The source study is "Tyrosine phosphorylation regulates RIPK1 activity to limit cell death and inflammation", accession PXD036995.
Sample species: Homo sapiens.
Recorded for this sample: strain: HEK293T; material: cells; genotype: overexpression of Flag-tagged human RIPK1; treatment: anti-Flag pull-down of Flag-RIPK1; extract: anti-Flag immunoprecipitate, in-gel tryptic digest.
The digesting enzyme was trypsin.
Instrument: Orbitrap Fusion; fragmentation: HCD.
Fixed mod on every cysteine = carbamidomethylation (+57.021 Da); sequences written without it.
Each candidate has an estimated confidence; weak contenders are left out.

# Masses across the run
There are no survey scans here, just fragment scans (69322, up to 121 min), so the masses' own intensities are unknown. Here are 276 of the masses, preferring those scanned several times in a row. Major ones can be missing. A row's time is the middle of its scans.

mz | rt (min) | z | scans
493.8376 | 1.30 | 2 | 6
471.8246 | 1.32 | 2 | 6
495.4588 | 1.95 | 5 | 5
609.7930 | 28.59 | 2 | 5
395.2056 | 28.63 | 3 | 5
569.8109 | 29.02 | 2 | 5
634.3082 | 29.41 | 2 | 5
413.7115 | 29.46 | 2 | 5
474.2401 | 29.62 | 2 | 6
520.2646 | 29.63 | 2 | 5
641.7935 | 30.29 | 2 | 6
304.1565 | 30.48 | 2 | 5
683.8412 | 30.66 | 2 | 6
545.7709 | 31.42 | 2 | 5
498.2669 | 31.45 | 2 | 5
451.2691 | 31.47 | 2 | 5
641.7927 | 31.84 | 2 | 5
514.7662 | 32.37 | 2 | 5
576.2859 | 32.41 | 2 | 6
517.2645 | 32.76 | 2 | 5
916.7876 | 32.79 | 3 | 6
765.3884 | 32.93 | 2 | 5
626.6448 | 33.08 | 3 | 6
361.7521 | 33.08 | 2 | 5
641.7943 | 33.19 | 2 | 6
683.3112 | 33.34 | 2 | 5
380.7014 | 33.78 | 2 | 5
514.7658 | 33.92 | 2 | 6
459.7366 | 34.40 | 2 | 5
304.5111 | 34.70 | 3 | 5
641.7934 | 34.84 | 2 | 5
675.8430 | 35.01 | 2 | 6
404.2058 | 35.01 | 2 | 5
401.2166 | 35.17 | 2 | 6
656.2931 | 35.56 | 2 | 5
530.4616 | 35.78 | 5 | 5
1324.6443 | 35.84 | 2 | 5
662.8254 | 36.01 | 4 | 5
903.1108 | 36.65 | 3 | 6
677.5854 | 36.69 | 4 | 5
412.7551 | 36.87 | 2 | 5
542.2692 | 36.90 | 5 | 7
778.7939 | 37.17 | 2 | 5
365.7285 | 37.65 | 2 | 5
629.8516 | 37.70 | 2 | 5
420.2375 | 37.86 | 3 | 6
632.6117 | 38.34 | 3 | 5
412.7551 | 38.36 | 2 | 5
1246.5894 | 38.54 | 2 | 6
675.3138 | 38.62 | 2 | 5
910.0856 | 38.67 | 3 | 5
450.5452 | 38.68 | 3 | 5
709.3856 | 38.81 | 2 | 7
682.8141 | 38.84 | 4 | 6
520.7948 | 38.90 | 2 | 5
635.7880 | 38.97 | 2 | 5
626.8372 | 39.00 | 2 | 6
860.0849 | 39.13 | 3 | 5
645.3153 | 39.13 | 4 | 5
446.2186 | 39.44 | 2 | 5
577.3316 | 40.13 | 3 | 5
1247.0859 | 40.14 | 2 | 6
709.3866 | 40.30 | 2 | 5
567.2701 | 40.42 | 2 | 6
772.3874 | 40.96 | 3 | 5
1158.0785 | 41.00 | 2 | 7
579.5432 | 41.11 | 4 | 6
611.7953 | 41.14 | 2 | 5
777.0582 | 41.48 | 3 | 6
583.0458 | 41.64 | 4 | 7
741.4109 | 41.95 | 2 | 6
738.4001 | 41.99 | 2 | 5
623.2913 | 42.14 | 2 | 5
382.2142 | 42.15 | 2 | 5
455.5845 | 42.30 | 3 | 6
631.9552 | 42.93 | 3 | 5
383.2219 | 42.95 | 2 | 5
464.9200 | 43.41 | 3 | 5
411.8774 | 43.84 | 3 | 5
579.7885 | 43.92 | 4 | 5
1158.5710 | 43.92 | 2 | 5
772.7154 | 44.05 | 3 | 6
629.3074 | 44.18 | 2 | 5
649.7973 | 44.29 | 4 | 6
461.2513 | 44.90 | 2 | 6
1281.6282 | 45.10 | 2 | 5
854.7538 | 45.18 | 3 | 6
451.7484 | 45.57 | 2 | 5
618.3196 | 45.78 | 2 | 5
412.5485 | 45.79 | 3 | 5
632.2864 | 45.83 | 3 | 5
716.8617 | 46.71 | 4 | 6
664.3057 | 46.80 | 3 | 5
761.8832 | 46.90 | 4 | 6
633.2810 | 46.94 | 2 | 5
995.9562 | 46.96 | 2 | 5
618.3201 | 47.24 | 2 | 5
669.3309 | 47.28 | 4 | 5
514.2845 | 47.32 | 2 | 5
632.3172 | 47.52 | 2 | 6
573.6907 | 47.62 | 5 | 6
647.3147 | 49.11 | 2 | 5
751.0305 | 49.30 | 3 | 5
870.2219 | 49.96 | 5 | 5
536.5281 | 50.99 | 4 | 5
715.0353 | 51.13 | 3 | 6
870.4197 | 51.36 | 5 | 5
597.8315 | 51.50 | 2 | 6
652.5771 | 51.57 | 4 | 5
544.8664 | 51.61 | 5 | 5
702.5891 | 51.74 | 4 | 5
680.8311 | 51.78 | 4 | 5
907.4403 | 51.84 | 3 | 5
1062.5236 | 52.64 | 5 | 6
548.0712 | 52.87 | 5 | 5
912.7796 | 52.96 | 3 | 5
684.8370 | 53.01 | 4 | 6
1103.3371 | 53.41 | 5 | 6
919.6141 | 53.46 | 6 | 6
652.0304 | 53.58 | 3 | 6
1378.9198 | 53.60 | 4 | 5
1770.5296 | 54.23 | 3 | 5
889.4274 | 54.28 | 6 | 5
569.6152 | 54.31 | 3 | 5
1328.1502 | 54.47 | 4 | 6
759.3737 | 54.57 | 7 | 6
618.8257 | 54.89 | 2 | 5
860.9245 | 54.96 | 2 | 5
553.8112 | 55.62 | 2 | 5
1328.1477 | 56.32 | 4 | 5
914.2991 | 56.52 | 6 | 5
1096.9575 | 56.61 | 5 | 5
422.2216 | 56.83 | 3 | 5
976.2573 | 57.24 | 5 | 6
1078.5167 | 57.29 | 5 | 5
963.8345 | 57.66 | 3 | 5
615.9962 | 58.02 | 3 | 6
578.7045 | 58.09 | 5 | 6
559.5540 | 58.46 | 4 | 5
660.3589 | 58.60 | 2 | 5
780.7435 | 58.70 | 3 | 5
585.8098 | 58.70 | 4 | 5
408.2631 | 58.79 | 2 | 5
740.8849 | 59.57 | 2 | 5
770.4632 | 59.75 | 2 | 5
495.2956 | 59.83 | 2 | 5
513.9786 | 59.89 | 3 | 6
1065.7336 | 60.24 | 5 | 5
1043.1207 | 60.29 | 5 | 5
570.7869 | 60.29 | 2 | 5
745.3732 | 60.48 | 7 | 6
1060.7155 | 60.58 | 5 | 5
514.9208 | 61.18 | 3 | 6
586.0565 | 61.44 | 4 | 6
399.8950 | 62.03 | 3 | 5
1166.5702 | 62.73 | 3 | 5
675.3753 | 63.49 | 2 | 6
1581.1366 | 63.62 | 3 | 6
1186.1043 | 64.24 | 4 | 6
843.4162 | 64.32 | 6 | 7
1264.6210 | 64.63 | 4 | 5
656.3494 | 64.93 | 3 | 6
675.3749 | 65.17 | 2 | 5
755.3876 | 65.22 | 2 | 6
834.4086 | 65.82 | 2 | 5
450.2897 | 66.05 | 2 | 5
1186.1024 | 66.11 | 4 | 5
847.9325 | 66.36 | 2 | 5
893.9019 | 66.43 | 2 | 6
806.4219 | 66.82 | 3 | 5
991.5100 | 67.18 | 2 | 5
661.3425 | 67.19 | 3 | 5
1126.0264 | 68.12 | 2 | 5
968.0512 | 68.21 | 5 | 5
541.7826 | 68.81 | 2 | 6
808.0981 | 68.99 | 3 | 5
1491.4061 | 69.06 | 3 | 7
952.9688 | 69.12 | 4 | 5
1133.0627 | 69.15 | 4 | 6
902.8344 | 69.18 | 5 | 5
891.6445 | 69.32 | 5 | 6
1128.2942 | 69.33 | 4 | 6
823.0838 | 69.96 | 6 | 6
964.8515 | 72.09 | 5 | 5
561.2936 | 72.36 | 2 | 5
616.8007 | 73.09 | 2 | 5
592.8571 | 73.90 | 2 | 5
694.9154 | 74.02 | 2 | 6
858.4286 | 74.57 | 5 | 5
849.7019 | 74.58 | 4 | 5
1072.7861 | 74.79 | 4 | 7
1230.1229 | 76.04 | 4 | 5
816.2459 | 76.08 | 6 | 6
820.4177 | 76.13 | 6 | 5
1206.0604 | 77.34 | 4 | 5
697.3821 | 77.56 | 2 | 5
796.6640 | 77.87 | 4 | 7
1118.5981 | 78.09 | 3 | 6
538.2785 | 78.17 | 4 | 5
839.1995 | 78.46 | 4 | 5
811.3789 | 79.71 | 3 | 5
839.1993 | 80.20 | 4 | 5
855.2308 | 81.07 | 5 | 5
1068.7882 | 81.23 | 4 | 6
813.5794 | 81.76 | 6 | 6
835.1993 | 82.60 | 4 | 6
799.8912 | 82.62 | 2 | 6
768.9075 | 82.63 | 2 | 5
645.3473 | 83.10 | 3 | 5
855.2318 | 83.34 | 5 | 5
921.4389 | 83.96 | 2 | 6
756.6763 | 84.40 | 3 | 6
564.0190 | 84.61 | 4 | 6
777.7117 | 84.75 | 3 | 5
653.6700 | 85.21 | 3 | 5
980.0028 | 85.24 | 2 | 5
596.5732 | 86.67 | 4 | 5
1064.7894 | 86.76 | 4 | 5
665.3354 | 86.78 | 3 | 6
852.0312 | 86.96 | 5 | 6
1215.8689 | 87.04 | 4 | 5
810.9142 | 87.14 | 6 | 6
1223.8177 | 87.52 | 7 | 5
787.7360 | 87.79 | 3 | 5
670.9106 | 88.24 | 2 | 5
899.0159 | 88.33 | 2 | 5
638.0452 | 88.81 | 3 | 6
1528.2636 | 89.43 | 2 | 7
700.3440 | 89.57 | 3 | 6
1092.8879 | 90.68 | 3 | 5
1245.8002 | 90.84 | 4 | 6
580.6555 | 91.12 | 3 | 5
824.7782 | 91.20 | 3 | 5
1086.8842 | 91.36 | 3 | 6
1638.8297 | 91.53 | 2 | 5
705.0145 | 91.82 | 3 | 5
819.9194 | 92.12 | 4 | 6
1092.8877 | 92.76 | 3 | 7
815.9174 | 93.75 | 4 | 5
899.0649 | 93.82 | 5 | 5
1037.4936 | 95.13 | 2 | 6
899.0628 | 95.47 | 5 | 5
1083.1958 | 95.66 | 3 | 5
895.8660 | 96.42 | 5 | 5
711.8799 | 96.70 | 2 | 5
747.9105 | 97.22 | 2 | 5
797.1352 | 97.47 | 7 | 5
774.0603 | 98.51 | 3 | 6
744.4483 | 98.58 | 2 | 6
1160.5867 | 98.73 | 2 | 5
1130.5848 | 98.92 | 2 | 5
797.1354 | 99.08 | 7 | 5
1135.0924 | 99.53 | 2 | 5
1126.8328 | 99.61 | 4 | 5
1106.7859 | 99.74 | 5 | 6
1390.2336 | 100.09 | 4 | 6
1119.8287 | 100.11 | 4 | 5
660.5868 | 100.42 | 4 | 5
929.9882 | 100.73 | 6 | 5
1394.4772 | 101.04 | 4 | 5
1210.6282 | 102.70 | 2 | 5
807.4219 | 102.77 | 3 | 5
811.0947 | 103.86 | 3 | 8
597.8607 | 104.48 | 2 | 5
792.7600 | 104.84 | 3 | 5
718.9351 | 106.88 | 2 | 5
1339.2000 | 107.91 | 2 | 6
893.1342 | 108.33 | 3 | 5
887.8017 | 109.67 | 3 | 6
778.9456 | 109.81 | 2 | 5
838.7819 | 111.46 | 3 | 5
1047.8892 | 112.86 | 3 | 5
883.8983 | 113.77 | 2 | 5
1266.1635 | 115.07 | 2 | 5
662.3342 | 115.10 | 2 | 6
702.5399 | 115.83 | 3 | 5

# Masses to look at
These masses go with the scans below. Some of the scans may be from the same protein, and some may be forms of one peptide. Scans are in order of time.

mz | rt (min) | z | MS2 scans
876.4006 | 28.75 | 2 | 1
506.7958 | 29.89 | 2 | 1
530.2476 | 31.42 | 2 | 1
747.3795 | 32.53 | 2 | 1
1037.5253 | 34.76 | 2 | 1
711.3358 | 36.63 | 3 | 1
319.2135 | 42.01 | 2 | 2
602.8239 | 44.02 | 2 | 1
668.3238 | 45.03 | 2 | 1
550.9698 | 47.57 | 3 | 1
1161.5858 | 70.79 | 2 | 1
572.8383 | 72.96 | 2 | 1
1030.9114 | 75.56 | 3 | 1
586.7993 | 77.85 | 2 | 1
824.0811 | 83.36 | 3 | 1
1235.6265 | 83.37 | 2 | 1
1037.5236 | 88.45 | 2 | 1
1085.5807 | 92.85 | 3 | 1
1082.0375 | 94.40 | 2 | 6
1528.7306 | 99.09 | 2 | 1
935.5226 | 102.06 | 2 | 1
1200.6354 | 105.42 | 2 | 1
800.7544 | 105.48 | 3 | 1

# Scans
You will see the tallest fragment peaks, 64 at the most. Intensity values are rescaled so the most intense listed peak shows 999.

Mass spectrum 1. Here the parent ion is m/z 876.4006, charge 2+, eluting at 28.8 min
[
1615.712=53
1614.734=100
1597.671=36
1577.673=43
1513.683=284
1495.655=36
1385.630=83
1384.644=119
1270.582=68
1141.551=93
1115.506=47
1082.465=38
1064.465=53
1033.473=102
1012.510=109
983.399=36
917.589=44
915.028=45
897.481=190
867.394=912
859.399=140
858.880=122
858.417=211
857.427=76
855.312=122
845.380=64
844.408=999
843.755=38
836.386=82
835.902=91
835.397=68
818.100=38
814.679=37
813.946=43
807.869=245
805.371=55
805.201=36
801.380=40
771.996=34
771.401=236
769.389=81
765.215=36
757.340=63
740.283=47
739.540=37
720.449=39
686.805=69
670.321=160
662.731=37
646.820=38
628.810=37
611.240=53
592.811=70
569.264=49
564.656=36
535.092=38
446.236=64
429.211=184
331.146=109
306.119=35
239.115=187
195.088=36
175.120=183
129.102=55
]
Marked peaks: 175.12 is y1 | 239.12 is b2 | 611.24 is b5 | 670.32 is y6 | 740.28 is b6 | 757.34 is y13^2+ | 769.39 is y7 | 807.87 is y14^2+ | 855.31 is b7 | 867.39 is p-H2O^2+ | 897.48 is y8 | 983.40 is b8 | 1012.51 is y9 | 1064.47 is b9-H2O | 1082.47 is b9 | 1141.55 is y10 | 1270.58 is y11 | 1384.64 is y12 | 1495.66 is y13-H2O | 1513.68 is y13 | 1577.67 is b14 | 1597.67 is y14-NH3 | 1614.73 is y14
Match: HTENEEDKVSSSSFR
Match confidence: 0.99
Source protein: Bifunctional coenzyme A synthase (COASY, Q13057)

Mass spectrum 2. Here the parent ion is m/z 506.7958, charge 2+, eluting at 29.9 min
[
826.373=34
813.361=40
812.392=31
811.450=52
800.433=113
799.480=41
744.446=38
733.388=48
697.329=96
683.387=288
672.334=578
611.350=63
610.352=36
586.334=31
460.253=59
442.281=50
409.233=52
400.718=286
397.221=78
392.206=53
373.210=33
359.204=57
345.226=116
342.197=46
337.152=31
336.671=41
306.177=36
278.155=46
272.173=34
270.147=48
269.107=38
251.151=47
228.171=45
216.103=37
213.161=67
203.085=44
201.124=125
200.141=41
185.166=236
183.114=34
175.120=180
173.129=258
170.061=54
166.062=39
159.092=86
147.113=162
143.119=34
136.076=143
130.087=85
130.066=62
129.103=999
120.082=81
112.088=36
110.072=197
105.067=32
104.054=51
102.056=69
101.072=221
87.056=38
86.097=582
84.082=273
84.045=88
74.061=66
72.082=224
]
Marked peaks: 72.08 is immonium V | 84.08 is immonium K-NH3 | 86.10 is immonium L/I | 112.09 is immonium R-NH3 | 175.12 is y1 | 185.17 is a2 | 213.16 is b2 | 336.67 is y6^2+ | 345.23 is y3 | 392.21 is y7-NH3^2+ | 400.72 is y7^2+ | 460.25 is y4 | 672.33 is y6 | 800.43 is y7
Match: LVKPDDIGR
Match confidence: 0.95
Source protein: F-box only protein 5 (FBXO5, Q9UKT4)

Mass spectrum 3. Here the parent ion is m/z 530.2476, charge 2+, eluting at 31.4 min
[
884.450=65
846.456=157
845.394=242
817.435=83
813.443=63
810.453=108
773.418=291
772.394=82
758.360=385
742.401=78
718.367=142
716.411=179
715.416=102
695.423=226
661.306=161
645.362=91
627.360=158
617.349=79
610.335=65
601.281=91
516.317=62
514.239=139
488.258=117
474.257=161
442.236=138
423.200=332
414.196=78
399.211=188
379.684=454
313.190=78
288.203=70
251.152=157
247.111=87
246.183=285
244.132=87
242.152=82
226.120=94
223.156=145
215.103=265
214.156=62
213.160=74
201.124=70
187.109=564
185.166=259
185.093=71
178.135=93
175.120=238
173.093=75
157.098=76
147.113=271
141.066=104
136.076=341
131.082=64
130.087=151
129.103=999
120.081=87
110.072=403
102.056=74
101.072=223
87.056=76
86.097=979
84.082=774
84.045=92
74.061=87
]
Marked peaks: 110.07 is immonium H | 120.08 is immonium F | 175.12 is y1 | 187.11 is a2 | 215.10 is b2 | 379.68 is y6^2+ | 399.21 is y3 | 414.20 is y7-H2O^2+ | 423.20 is y7^2+ | 514.24 is y4 | 661.31 is y5 | 758.36 is y6 | 845.39 is y7
Match: DVSPFDHSR
Match confidence: 0.99
Source protein: Tyrosine-protein phosphatase non-receptor type 1 (PTPN1, P18031)

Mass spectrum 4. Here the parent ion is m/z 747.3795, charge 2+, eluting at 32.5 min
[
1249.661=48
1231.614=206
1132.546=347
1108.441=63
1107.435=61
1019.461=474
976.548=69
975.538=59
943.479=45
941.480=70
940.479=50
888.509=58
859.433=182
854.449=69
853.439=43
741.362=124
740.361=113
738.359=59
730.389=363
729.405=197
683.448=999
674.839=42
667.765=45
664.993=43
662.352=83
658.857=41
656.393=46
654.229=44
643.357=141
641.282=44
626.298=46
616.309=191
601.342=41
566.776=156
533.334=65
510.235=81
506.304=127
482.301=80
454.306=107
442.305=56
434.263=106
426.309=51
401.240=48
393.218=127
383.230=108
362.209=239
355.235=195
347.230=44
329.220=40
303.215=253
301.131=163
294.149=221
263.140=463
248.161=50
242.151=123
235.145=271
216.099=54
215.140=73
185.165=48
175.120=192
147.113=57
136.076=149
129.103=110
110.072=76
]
Marked peaks: 136.08 is immonium Y | 175.12 is y1 | 235.15 is a2 | 263.14 is b2 | 303.22 is y2 | 362.21 is b3 | 510.24 is y8^2+ | 566.78 is y9^2+ | 616.31 is y10^2+ | 643.36 is y5 | 730.39 is y6 | 859.43 is y7 | 1019.46 is y8 | 1132.55 is y9 | 1231.61 is y10
Match: YVVLCESPQDKR
Match confidence: 0.99
Source protein: TBC1 domain family member 15 (TBC1D15, Q8TC07)

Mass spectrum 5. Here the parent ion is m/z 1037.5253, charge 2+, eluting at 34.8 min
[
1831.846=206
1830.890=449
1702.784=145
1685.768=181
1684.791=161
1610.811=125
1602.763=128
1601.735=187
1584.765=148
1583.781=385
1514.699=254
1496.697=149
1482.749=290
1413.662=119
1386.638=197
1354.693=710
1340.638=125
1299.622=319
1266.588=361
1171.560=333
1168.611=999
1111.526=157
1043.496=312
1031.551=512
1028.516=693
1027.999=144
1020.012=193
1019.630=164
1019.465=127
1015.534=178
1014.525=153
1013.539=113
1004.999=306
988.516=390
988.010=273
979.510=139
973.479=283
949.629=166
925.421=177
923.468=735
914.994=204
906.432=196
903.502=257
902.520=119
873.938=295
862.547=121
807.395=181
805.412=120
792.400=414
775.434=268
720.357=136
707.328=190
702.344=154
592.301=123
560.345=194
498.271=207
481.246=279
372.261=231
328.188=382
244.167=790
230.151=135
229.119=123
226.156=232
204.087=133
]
Marked peaks: 226.16 is y2-H2O | 229.12 is b2 | 230.15 is int. TK | 244.17 is y2 | 328.19 is b3 | 372.26 is y3 | 560.35 is y5 | 592.30 is b5 | 702.34 is b6-H2O | 720.36 is b6 | 775.43 is y7 | 792.40 is y13^2+ | 873.94 is y14^2+ | 903.50 is y8 | 906.43 is b7 | 923.47 is y15^2+ | 1013.54 is y9-H2O | 1014.53 is y9-NH3 | 1015.53 is y9-NH3 13C | 1028.52 is p-H2O^2+ | 1031.55 is y9 | 1043.50 is b8 | 1168.61 is y10 | 1171.56 is b9 | 1299.62 is b10 | 1354.69 is y11 | 1386.64 is b11 | 1482.75 is y12 | 1496.70 is b12-H2O | 1514.70 is b12 | 1583.78 is y13 | 1601.74 is b13 | 1684.79 is b14-H2O | 1685.77 is b14-NH3 | 1702.78 is b14 | 1830.89 is b15
Match: LDVYTQWHQQSQSTKPK
Match confidence: 0.99
Source protein: Palladin (PALLD, Q8WX93)

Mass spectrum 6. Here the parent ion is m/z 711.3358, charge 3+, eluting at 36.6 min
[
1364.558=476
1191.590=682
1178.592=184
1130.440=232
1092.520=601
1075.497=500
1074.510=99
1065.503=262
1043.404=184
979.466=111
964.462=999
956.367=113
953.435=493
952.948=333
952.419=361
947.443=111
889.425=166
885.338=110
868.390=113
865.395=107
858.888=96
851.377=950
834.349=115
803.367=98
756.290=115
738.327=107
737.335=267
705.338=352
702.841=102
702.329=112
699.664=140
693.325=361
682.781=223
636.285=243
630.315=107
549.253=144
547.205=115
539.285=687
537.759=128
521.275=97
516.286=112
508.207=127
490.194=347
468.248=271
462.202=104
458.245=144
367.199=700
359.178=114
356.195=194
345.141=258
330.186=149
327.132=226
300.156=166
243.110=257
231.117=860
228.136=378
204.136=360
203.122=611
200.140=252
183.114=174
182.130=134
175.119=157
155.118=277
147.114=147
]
Marked peaks: 175.12 is y1 | 200.14 is a2 | 228.14 is b2 | 682.78 is y11^2+ | 705.34 is p-H2O^3+ | 756.29 is y5 | 803.37 is y13^2+ | 858.89 is y14-H2O^2+ | 885.34 is y6 | 952.95 is y16^2+ | 956.37 is y7 | 979.47 is b17^2+ | 1043.40 is y8 | 1130.44 is y9 | 1364.56 is y11
Match: QVGLELKPHSSAECNFCR
Match confidence: 0.90
Source protein: 5-aminolevulinate synthase, non-specific, mitochondrial (ALAS1, P13196)

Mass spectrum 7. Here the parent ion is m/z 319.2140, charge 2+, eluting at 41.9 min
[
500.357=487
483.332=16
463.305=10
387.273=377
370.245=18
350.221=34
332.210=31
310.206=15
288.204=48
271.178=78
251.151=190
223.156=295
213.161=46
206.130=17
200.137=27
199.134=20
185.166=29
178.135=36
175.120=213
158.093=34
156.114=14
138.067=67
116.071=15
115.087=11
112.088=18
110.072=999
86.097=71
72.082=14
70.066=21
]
Marked peaks: nothing assigned
Match: none found

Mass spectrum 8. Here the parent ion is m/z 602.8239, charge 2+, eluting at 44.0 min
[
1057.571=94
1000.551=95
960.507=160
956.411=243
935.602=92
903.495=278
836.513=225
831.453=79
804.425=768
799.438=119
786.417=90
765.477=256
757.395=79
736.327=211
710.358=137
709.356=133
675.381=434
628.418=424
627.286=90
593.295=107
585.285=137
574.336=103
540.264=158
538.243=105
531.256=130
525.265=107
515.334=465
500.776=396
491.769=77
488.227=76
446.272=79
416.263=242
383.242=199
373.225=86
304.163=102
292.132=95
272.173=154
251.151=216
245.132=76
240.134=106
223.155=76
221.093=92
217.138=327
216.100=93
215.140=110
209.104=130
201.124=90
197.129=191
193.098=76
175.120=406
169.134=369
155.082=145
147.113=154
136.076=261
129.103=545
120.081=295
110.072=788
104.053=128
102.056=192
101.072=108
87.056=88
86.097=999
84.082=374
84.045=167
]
Marked peaks: 84.05 is immonium E-H2O | 84.08 is immonium K-NH3 | 86.10 is immonium L/I | 87.06 is immonium N | 102.06 is immonium E | 104.05 is immonium M | 129.10 is y1-H2O | 147.11 is y1 | 217.14 is a2 | 245.13 is b2 | 831.45 is y7 | 960.51 is y8
Match: MLEENTNILK
Match confidence: 0.25
Source protein: Tropomodulin-3 (TMOD3, Q9NYL9), if the peptide is right

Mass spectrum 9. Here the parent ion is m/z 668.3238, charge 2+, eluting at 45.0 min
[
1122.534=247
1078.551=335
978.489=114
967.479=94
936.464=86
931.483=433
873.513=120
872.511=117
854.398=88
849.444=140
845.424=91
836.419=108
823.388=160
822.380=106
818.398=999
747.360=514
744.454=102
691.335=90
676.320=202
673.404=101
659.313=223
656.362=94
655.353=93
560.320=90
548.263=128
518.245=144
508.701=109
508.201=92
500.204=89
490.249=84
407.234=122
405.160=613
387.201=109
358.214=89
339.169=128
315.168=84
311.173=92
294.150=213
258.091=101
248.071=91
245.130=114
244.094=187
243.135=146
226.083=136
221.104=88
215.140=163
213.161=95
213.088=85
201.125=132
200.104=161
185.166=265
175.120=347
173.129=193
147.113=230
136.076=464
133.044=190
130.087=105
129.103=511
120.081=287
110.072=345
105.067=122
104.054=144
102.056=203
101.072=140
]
Marked peaks: 101.07 is immonium Q | 104.05 is immonium M | 120.08 is immonium F | 133.04 is a1 | 175.12 is y1 | 258.09 is b2 | 358.21 is int. PFL | 405.16 is b3 | 490.25 is a4 | 518.25 is b4 | 548.26 is y4 | 659.31 is p-H2O^2+ | 676.32 is y5 | 747.36 is y6 | 818.40 is y7 | 931.48 is y8 | 1078.55 is y9
Match: CPFLAAQMNQR
Match confidence: 0.99
Source protein: 5-aminolevulinate synthase, non-specific, mitochondrial (ALAS1, P13196)

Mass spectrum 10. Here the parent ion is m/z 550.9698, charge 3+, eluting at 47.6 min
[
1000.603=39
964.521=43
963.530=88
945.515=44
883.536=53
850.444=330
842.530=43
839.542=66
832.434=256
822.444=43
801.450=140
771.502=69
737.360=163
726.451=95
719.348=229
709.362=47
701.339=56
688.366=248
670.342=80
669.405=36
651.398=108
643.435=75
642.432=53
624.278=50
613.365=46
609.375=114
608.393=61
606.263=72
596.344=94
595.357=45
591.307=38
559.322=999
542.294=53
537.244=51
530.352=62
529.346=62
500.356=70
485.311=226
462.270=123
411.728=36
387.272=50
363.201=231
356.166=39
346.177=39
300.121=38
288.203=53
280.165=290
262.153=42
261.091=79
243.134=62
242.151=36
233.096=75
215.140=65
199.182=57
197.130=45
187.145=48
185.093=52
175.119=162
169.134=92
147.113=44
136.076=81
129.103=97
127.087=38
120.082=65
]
Marked peaks: 169.13 is int. PV-CO | 175.12 is y1 | 197.13 is int. PV | 215.14 is int. IE-CO | 243.13 is int. IE | 262.15 is y2 | 280.17 is y5^2+ | 346.18 is y3-NH3 | 363.20 is y3 | 462.27 is y4 | 537.24 is b5 | 542.29 is y5-NH3 | 559.32 is y5 | 606.26 is b6-H2O | 624.28 is b6 | 688.37 is y6 | 709.36 is a7 | 719.35 is b7-H2O | 737.36 is b7 | 801.45 is y7 | 832.43 is b8-H2O | 850.44 is b8 | 945.52 is b9-H2O | 963.53 is b9
Match: ENGVHSLIIEPVTSR
Match confidence: 0.99
Source protein: Palladin (PALLD, Q8WX93)

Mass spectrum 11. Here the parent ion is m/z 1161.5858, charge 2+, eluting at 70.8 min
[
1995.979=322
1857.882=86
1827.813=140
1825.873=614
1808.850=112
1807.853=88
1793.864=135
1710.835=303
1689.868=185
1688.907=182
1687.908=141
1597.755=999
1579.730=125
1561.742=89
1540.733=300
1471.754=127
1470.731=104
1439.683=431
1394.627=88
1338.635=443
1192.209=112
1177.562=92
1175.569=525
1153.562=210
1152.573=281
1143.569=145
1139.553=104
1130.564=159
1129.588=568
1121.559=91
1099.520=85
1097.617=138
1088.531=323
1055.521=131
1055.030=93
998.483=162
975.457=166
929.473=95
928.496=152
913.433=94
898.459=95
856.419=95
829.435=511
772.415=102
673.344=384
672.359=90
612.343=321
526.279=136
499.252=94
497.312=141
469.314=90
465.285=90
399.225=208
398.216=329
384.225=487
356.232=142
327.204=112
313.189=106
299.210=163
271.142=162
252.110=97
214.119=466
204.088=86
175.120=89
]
Marked peaks: 175.12 is y1 | 214.12 is b3 | 299.21 is a4 | 313.19 is int. AAIG | 327.20 is b4 | 356.23 is a5 | 384.23 is b5 | 998.48 is y18^2+ | 1055.03 is y19^2+ | 1129.59 is p-CH4SO^2+ | 1152.57 is p-H2O^2+ | 1540.73 is b16
Match: AAAIGWM[Oxidation]PVASGPM[Oxidation]PAPPRQER
Match confidence: 0.90
Source protein: A-type voltage-gated potassium channel KCND2 (KCND2, Q9NZV8)

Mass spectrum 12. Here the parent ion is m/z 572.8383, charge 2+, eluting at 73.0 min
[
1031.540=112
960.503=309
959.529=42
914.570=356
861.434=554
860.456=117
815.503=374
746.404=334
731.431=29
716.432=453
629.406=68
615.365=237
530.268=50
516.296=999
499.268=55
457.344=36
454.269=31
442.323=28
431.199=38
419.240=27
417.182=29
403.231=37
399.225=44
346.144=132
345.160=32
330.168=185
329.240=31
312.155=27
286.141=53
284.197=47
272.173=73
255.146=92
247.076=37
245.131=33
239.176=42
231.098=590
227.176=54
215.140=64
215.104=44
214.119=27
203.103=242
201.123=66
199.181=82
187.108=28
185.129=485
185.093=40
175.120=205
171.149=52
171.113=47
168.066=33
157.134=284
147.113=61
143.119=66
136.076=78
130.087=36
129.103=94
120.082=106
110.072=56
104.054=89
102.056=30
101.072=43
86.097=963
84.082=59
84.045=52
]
Marked peaks: 84.05 is immonium E-H2O | 86.10 is immonium L/I | 102.06 is immonium E | 175.12 is y1 | 203.10 is a2 | 231.10 is b2 | 312.16 is b3-H2O | 330.17 is b3 | 403.23 is y3 | 629.41 is y5 | 716.43 is y6 | 815.50 is y7 | 914.57 is y8
Match: TEVVSLLLDR
Match confidence: 0.99
Source protein: Ankyrin repeat domain-containing protein 17 (ANKRD17, O75179)

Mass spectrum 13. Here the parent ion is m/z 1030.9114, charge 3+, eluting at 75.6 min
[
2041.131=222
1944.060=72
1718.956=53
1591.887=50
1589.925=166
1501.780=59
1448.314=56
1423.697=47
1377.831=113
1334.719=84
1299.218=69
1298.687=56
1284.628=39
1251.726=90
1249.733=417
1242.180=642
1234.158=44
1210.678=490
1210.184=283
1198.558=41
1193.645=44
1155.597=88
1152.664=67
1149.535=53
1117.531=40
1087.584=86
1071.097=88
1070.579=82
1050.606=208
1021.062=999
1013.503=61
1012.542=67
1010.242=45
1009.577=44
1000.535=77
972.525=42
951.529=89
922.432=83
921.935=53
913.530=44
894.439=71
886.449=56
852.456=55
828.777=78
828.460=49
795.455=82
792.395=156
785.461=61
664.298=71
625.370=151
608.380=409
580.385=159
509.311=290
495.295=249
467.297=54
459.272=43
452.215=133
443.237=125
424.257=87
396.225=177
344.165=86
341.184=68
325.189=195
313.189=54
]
Marked peaks: 313.19 is int. QAL | 325.19 is int. PVQ | 341.18 is int. PDK | 344.17 is int. PM[Oxidation]V | 396.23 is int. PVQA | 424.26 is b4 | 443.24 is int. PM[Oxidation]VV | 452.22 is int. PPQE | 467.30 is a5 | 495.30 is b5 | 509.31 is int. PVQAL | 580.39 is a6 | 608.38 is b6 | 625.37 is y12^2+ | 664.30 is int. PPQEPD | 795.46 is y15^2+ | 852.46 is b8 | 951.53 is b9 | 972.53 is y18^2+ | 1009.58 is p-CH4SO^3+ | 1012.54 is y19-NH3^2+ | 1021.06 is y19^2+ | 1050.61 is b10 | 1070.58 is y20^2+ | 1152.66 is y11 | 1193.65 is y22^2+ | 1210.18 is y23-CH4SO^2+ | 1210.68 is y23-CH4SO^2+ 13C | 1242.18 is y23^2+ | 1249.73 is y12 | 1377.83 is y13 | 1589.93 is y15 | 1718.96 is y16 | 1944.06 is y18 | 2041.13 is y19
Match: VPVQALPM[Oxidation]VVPPQEPDKPPANVATTLPIR
Match confidence: 0.90
Source protein: Ankyrin repeat domain-containing protein 17 (ANKRD17, O75179)

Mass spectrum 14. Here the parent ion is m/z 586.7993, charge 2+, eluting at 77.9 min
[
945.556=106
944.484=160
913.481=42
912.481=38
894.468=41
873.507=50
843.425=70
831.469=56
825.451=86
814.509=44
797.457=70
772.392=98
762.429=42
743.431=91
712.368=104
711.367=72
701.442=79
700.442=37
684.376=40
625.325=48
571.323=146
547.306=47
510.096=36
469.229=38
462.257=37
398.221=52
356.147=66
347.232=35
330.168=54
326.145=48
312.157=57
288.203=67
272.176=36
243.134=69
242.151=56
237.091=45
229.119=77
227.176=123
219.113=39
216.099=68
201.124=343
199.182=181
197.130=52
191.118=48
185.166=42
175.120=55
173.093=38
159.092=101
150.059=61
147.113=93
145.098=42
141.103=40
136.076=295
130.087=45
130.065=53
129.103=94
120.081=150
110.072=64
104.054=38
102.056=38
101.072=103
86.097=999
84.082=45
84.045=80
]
Marked peaks: 84.08 is immonium K-NH3 | 86.10 is immonium L/I | 120.08 is immonium F | 129.10 is y1-H2O | 130.09 is y1-NH3 | 136.08 is immonium Y | 145.10 is int. TA-CO | 147.11 is y1 | 173.09 is int. TA | 191.12 is int. AF-CO | 201.12 is a2 | 219.11 is int. AF | 229.12 is b2 | 312.16 is b3-H2O | 330.17 is b3 | 347.23 is y3 | 462.26 is y4 | 625.33 is y5 | 772.39 is y6 | 843.43 is y7 | 944.48 is y8
Match: DITAFYDSLK
Match confidence: 0.99
Source protein: Serine/threonine-protein kinase ATR (ATR, Q13535)

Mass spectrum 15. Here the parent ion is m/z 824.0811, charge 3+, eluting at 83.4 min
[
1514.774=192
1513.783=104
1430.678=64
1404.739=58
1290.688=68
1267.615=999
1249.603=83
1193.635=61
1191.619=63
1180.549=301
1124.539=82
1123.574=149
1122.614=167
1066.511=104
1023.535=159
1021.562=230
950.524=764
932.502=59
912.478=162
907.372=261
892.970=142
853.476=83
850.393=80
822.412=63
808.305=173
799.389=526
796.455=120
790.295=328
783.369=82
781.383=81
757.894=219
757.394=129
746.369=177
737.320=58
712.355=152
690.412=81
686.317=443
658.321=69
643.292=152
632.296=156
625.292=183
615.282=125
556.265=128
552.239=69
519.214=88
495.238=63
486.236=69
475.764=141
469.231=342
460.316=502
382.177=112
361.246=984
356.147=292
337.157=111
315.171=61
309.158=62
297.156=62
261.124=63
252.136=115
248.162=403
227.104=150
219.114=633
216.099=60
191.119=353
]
Marked peaks: 361.25 is y3 | 475.76 is y8^2+ | 486.24 is int. PPYQ | 495.24 is int. PPWGG | 615.28 is int. PPYQE | 658.32 is a6 | 686.32 is b6 | 690.41 is y6 | 783.37 is b7 | 853.48 is y7 | 892.97 is y17^2+ | 932.50 is y8-H2O | 950.52 is y8 | 1021.56 is y9 | 1066.51 is b9 | 1122.61 is y10 | 1180.55 is b11 | 1193.64 is y11 | 1290.69 is y12 | 1404.74 is y14
Match: APPYQEPPWGGPATAPYSLETLK
Match confidence: 0.98
Source protein: Kanadaptin (SLC4A1AP, Q9BWU0)

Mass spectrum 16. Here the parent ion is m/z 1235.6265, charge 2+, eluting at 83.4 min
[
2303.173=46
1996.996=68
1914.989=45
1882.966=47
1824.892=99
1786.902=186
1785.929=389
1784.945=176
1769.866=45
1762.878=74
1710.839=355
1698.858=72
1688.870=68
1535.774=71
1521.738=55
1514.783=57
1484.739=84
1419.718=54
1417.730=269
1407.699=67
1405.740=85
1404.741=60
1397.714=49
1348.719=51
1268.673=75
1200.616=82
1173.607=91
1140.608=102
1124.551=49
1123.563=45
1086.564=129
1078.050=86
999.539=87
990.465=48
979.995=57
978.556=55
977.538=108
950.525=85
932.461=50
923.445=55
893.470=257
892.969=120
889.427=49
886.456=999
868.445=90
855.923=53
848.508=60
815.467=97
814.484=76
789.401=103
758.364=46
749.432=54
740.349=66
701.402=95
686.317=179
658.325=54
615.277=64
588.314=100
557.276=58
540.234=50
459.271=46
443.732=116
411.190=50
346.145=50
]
The same neutral mass as scan 15, at another charge and at about the same time. Shared peaks include that scan's b6, y8, y14 and y17^2+.
Marked peaks: 557.28 is b5 | 658.33 is a6 | 686.32 is b6 | 892.97 is y17^2+ | 950.53 is y8 | 1404.74 is y14 | 1405.74 is y14 13C | 1784.95 is y17
Match: APPYQEPPWGGPATAPYSLETLK
Match confidence: 0.60
Source protein: Kanadaptin (SLC4A1AP, Q9BWU0), if the peptide is right

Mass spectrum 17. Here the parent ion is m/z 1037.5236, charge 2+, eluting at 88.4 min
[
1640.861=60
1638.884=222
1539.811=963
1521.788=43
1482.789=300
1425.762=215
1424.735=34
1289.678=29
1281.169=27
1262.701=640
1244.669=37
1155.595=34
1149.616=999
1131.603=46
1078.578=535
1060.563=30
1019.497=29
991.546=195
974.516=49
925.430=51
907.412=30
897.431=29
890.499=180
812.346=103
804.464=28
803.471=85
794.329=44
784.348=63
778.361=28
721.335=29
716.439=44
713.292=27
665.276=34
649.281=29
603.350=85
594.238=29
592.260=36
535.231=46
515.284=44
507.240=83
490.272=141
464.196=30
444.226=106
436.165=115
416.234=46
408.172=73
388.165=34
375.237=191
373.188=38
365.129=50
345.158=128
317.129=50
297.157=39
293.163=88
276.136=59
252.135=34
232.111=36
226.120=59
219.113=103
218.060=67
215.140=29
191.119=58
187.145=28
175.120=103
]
Marked peaks: 175.12 is y1 | 191.12 is a2 | 218.06 is int. GC | 219.11 is b2 | 276.14 is b3 | 317.13 is int. GCV | 365.13 is int. FGC | 375.24 is y3 | 408.17 is a4 | 436.17 is b4 | 464.20 is int. FGCV | 507.24 is a5 | 535.23 is b5 | 592.26 is b6 | 603.35 is y5 | 649.28 is b7 | 716.44 is y6 | 784.35 is a8 | 794.33 is b8-H2O | 803.47 is y7 | 812.35 is b8 | 890.50 is y8 | 897.43 is a9 | 907.41 is b9-H2O | 925.43 is b9 | 974.52 is y9-NH3 | 991.55 is y9 | 1060.56 is y10-H2O | 1078.58 is y10 | 1131.60 is y11-H2O | 1149.62 is y11 | 1262.70 is y12 | 1425.76 is y13 | 1482.79 is y14 | 1521.79 is y15-H2O | 1539.81 is y15 | 1638.88 is y16
Match: AFGCVGGYIASTSSLIDTVR
Match confidence: 0.99
Source protein: 5-aminolevulinate synthase, non-specific, mitochondrial (ALAS1, P13196)

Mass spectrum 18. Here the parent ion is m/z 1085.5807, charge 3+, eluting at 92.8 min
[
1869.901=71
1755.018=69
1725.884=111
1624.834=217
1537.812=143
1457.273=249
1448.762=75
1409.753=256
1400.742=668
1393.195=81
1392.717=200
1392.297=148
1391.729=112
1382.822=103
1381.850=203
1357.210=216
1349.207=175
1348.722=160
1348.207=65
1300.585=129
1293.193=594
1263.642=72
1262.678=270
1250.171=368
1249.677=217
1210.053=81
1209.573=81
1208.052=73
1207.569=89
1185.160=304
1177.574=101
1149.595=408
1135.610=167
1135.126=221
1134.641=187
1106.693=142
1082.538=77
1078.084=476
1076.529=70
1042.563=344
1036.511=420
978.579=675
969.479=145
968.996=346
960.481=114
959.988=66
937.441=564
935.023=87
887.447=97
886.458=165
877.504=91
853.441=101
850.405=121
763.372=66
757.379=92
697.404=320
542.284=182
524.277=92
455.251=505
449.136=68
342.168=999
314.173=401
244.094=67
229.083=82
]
Marked peaks: 229.08 is b2 | 244.09 is int. QD | 314.17 is a3 | 342.17 is b3 | 455.25 is b4 | 524.28 is b5-H2O | 542.28 is b5 | 697.40 is y7 | 757.38 is b7 | 877.50 is y17^2+ | 935.02 is y18^2+ | 978.58 is y10 | 1042.56 is y20^2+ | 1078.08 is y21^2+ | 1082.54 is b10-H2O | 1106.69 is y11 | 1134.64 is y22^2+ | 1185.16 is y23^2+ | 1249.68 is y24^2+ | 1250.17 is y24^2+ 13C | 1293.19 is y25^2+ | 1348.21 is y26-H2O^2+ | 1348.72 is y26-NH3^2+ | 1357.21 is y26^2+ | 1381.85 is y13 | 1391.73 is y27-H2O^2+ | 1400.74 is y27^2+ | 1448.76 is y28-NH3^2+ | 1457.27 is y28^2+
Match: [Acetyl]-ADILSQSETLASQDLSGDFKKPALPVSPAAR
Match confidence: 0.99
Source protein: Kanadaptin (SLC4A1AP, Q9BWU0)
Probably mixed in: FSPNTSQFLLVSSWDTSVR (2+), giving 763.37 is y6 | 850.41 is y7 | 937.44 is y8 | 1036.51 is y9 | 1149.60 is y10 | 1262.68 is y11 | 1409.75 is y12 | 1537.81 is y13 | 1624.83 is y14 | 1725.88 is y15

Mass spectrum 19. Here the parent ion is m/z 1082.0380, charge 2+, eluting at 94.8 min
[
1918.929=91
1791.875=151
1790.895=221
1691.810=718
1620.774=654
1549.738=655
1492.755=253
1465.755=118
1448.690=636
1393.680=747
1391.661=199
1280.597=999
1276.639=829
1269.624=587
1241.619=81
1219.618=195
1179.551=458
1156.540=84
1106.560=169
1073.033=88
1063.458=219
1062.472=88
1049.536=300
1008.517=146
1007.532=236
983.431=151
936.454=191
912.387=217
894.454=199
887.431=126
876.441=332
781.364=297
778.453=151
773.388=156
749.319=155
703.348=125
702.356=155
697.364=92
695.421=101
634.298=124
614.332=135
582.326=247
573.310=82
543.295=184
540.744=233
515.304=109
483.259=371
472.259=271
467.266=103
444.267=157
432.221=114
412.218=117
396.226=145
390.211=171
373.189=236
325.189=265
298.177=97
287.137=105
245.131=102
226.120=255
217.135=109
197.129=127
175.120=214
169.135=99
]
Marked peaks: nothing assigned
Match: not identified

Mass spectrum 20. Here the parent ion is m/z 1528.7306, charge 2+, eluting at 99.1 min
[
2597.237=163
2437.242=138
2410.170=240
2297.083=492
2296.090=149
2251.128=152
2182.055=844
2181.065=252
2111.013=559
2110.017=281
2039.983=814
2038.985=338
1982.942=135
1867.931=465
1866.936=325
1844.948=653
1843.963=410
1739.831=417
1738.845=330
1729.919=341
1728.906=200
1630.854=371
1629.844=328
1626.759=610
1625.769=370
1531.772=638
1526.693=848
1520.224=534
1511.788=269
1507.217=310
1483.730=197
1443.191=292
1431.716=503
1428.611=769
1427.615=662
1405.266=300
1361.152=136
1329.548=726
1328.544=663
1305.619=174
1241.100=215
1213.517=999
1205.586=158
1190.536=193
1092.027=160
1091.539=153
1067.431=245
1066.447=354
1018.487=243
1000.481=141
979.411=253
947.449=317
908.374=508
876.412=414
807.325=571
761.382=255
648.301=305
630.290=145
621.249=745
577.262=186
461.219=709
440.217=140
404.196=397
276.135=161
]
Marked peaks: 276.14 is int. FQ | 404.20 is y3 | 461.22 is y4 | 577.26 is b5 | 621.25 is y5 | 630.29 is b6-H2O | 648.30 is b6 | 761.38 is b7 | 807.33 is y6 | 876.41 is b8 | 908.37 is y7 | 947.45 is b9 | 979.41 is y8 | 1000.48 is b10-H2O | 1018.49 is b10 | 1066.45 is y9 | 1190.54 is b12 | 1213.52 is y10 | 1328.54 is y11 | 1329.55 is y11 13C | 1427.62 is y12 | 1428.61 is y12 13C | 1431.72 is b14 | 1520.22 is p-NH3^2+ | 1526.69 is y13 | 1625.77 is y14 | 1626.76 is y14 13C | 1629.84 is b16 | 1630.85 is b16 13C | 1728.91 is b17 | 1729.92 is b17 13C | 1738.85 is y15 | 1843.96 is b18 | 1866.94 is y16 | 1867.93 is y16 13C | 2038.99 is y18 | 2039.98 is y18 13C | 2110.02 is y19 | 2111.01 is y19 13C | 2181.07 is y20 | 2296.09 is y21
Match: TAFQEALDAAGDKLVVVDFSATWCGPCK
Match confidence: 0.99
Source protein: Thioredoxin (TXN, P10599)

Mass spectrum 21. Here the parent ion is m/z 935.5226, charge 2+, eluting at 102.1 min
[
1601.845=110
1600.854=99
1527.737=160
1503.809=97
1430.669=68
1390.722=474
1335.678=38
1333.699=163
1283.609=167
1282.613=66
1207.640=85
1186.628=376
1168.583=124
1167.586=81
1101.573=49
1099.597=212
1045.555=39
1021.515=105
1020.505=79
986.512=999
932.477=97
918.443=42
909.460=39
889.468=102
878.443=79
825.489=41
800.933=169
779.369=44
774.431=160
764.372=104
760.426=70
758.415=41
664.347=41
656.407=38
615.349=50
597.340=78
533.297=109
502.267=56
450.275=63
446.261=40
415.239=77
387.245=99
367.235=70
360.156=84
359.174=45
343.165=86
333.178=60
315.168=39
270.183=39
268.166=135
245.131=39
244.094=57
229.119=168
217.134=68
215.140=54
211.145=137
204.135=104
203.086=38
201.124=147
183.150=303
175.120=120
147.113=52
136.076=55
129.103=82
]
Marked peaks: 129.10 is a2 | 175.12 is y1 | 183.15 is int. LP-CO | 201.12 is int. SL | 211.15 is int. LP | 268.17 is int. GLP | 270.18 is b3 | 367.24 is b4 | 415.24 is int. PIGF | 502.27 is int. PIGFS | 615.35 is int. PIGFSL | 774.43 is y6 | 800.93 is y14^2+ | 889.47 is y7 | 986.51 is y8 | 1099.60 is y9 | 1186.63 is y10 | 1333.70 is y11 | 1390.72 is y12 | 1503.81 is y13 | 1600.85 is y14 | 1601.85 is y14 13C
Match: VGLPIGFSLPDCLQVVR
Match confidence: 0.99
Source protein: Ubiquitin-associated protein 1 (UBAP1, Q9NZ09)

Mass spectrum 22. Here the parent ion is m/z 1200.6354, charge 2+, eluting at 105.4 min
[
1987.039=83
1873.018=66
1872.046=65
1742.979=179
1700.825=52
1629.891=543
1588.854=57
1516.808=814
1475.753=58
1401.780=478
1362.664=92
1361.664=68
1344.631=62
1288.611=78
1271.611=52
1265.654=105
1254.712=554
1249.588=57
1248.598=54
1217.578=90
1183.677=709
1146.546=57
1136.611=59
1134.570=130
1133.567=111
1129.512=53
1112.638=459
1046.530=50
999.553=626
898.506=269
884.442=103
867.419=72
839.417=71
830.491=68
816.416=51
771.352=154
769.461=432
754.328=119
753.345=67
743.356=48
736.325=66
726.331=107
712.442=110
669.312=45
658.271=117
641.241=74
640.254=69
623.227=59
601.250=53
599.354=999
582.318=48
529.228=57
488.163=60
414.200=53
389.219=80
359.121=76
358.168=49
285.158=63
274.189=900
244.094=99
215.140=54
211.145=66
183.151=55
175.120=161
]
Marked peaks: 175.12 is y1 | 183.15 is int. LP-CO | 211.15 is int. LP | 215.14 is int. LT | 244.09 is int. NE | 274.19 is y2 | 285.16 is b3 | 359.12 is int. NED | 389.22 is y3 | 414.20 is b4 | 488.16 is int. NEDE | 529.23 is b5 | 599.35 is y5 | 641.24 is b6-NH3 | 658.27 is b6 | 712.44 is y6 | 753.35 is b7-H2O | 754.33 is b7-NH3 | 769.46 is y7 | 771.35 is b7 | 867.42 is b8-NH3 | 884.44 is b8 | 898.51 is y8 | 999.55 is y9 | 1112.64 is y10 | 1129.51 is b10-NH3 | 1146.55 is b10 | 1183.68 is y11 | 1217.58 is b11 | 1254.71 is y12 | 1288.61 is b12 | 1401.78 is y13 | 1516.81 is y14 | 1629.89 is y15 | 1742.98 is y16 | 1987.04 is y18
Match: GLNEDELLDFAALTEGLPLDVR
Match confidence: 0.90
Source protein: Molybdenum cofactor biosynthesis protein 1 (MOCS1, Q9NZB8)

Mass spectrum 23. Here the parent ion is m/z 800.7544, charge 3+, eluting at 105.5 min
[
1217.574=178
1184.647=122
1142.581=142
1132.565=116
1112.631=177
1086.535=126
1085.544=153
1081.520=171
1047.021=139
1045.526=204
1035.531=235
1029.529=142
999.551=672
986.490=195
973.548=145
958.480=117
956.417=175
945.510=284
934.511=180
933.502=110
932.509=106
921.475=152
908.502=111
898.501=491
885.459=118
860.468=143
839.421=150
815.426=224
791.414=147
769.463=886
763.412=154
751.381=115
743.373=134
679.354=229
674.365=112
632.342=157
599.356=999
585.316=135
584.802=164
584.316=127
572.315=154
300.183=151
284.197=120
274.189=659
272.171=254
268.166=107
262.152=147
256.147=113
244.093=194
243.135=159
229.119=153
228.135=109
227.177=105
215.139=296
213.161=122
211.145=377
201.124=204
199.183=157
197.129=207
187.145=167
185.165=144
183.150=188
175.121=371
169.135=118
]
Same neutral mass as scan 22, in a different charge state and at about the same time. Shared peaks include scan 22's b11, y1, y2, y5, y7, y8, y9 and y10.
Marked peaks: 175.12 is y1 | 243.14 is y4-NH3^2+ | 268.17 is int. GLP | 274.19 is y2 | 300.18 is y5^2+ | 599.36 is y5 | 769.46 is y7 | 898.50 is y8 | 999.55 is y9 | 1112.63 is y10 | 1217.57 is b11
Match: GLNEDELLDFAALTEGLPLDVR
Match confidence: 0.90
Source protein: Molybdenum cofactor biosynthesis protein 1 (MOCS1, Q9NZB8)

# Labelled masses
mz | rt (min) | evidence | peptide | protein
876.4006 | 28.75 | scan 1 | HTENEEDKVSSSSFR | COASY
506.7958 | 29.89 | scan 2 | LVKPDDIGR | FBXO5
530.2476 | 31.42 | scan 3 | DVSPFDHSR | PTPN1
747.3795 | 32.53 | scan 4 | YVVLCESPQDKR | TBC1D15
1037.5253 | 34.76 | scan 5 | LDVYTQWHQQSQSTKPK | PALLD
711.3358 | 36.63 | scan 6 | QVGLELKPHSSAECNFCR | ALAS1
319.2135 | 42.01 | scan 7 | unlabelled | -
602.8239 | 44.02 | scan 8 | MLEENTNILK (only a guess) | TMOD3, if the peptide is right
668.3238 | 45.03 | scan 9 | CPFLAAQMNQR | ALAS1
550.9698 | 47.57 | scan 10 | ENGVHSLIIEPVTSR | PALLD
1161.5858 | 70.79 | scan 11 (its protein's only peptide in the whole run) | AAAIGWM[Oxidation]PVASGPM[Oxidation]PAPPRQER | KCND2 (rests on one peptide)
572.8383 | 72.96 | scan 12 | TEVVSLLLDR | ANKRD17
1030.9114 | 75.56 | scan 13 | VPVQALPM[Oxidation]VVPPQEPDKPPANVATTLPIR | ANKRD17
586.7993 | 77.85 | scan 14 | DITAFYDSLK | ATR
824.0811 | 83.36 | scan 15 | APPYQEPPWGGPATAPYSLETLK | SLC4A1AP
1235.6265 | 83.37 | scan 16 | APPYQEPPWGGPATAPYSLETLK (uncertain) | SLC4A1AP, if the peptide is right
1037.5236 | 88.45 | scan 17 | AFGCVGGYIASTSSLIDTVR | ALAS1
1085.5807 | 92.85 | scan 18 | [Acetyl]-ADILSQSETLASQDLSGDFKKPALPVSPAAR | SLC4A1AP
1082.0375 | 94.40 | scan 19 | unlabelled | -
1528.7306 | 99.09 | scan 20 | TAFQEALDAAGDKLVVVDFSATWCGPCK | TXN
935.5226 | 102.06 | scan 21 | VGLPIGFSLPDCLQVVR | UBAP1
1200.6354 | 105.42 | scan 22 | GLNEDELLDFAALTEGLPLDVR | MOCS1
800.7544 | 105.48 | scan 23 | GLNEDELLDFAALTEGLPLDVR | MOCS1

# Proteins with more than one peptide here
- Scans 5 and 10: 2 peptides of Palladin (PALLD, Q8WX93). These scans cover residues 1187-1201 and 1323-1339 of its 1383 residues.
- Scans 6, 9 and 17: 3 peptides of 5-aminolevulinate synthase, non-specific, mitochondrial (ALAS1, P13196). These scans cover residues 108-118, 446-465 and 596-613 of its 640 residues.
- Scans 12 and 13: 2 peptides of Ankyrin repeat domain-containing protein 17 (ANKRD17, O75179). These scans cover residues 747-775 and 1265-1274 of its 2603 residues.
- Scans 15 and 18: 2 peptides of Kanadaptin (SLC4A1AP, Q9BWU0). These scans cover residues 2-32 and 97-119 of its 742 residues. Scan 16 may belong here too.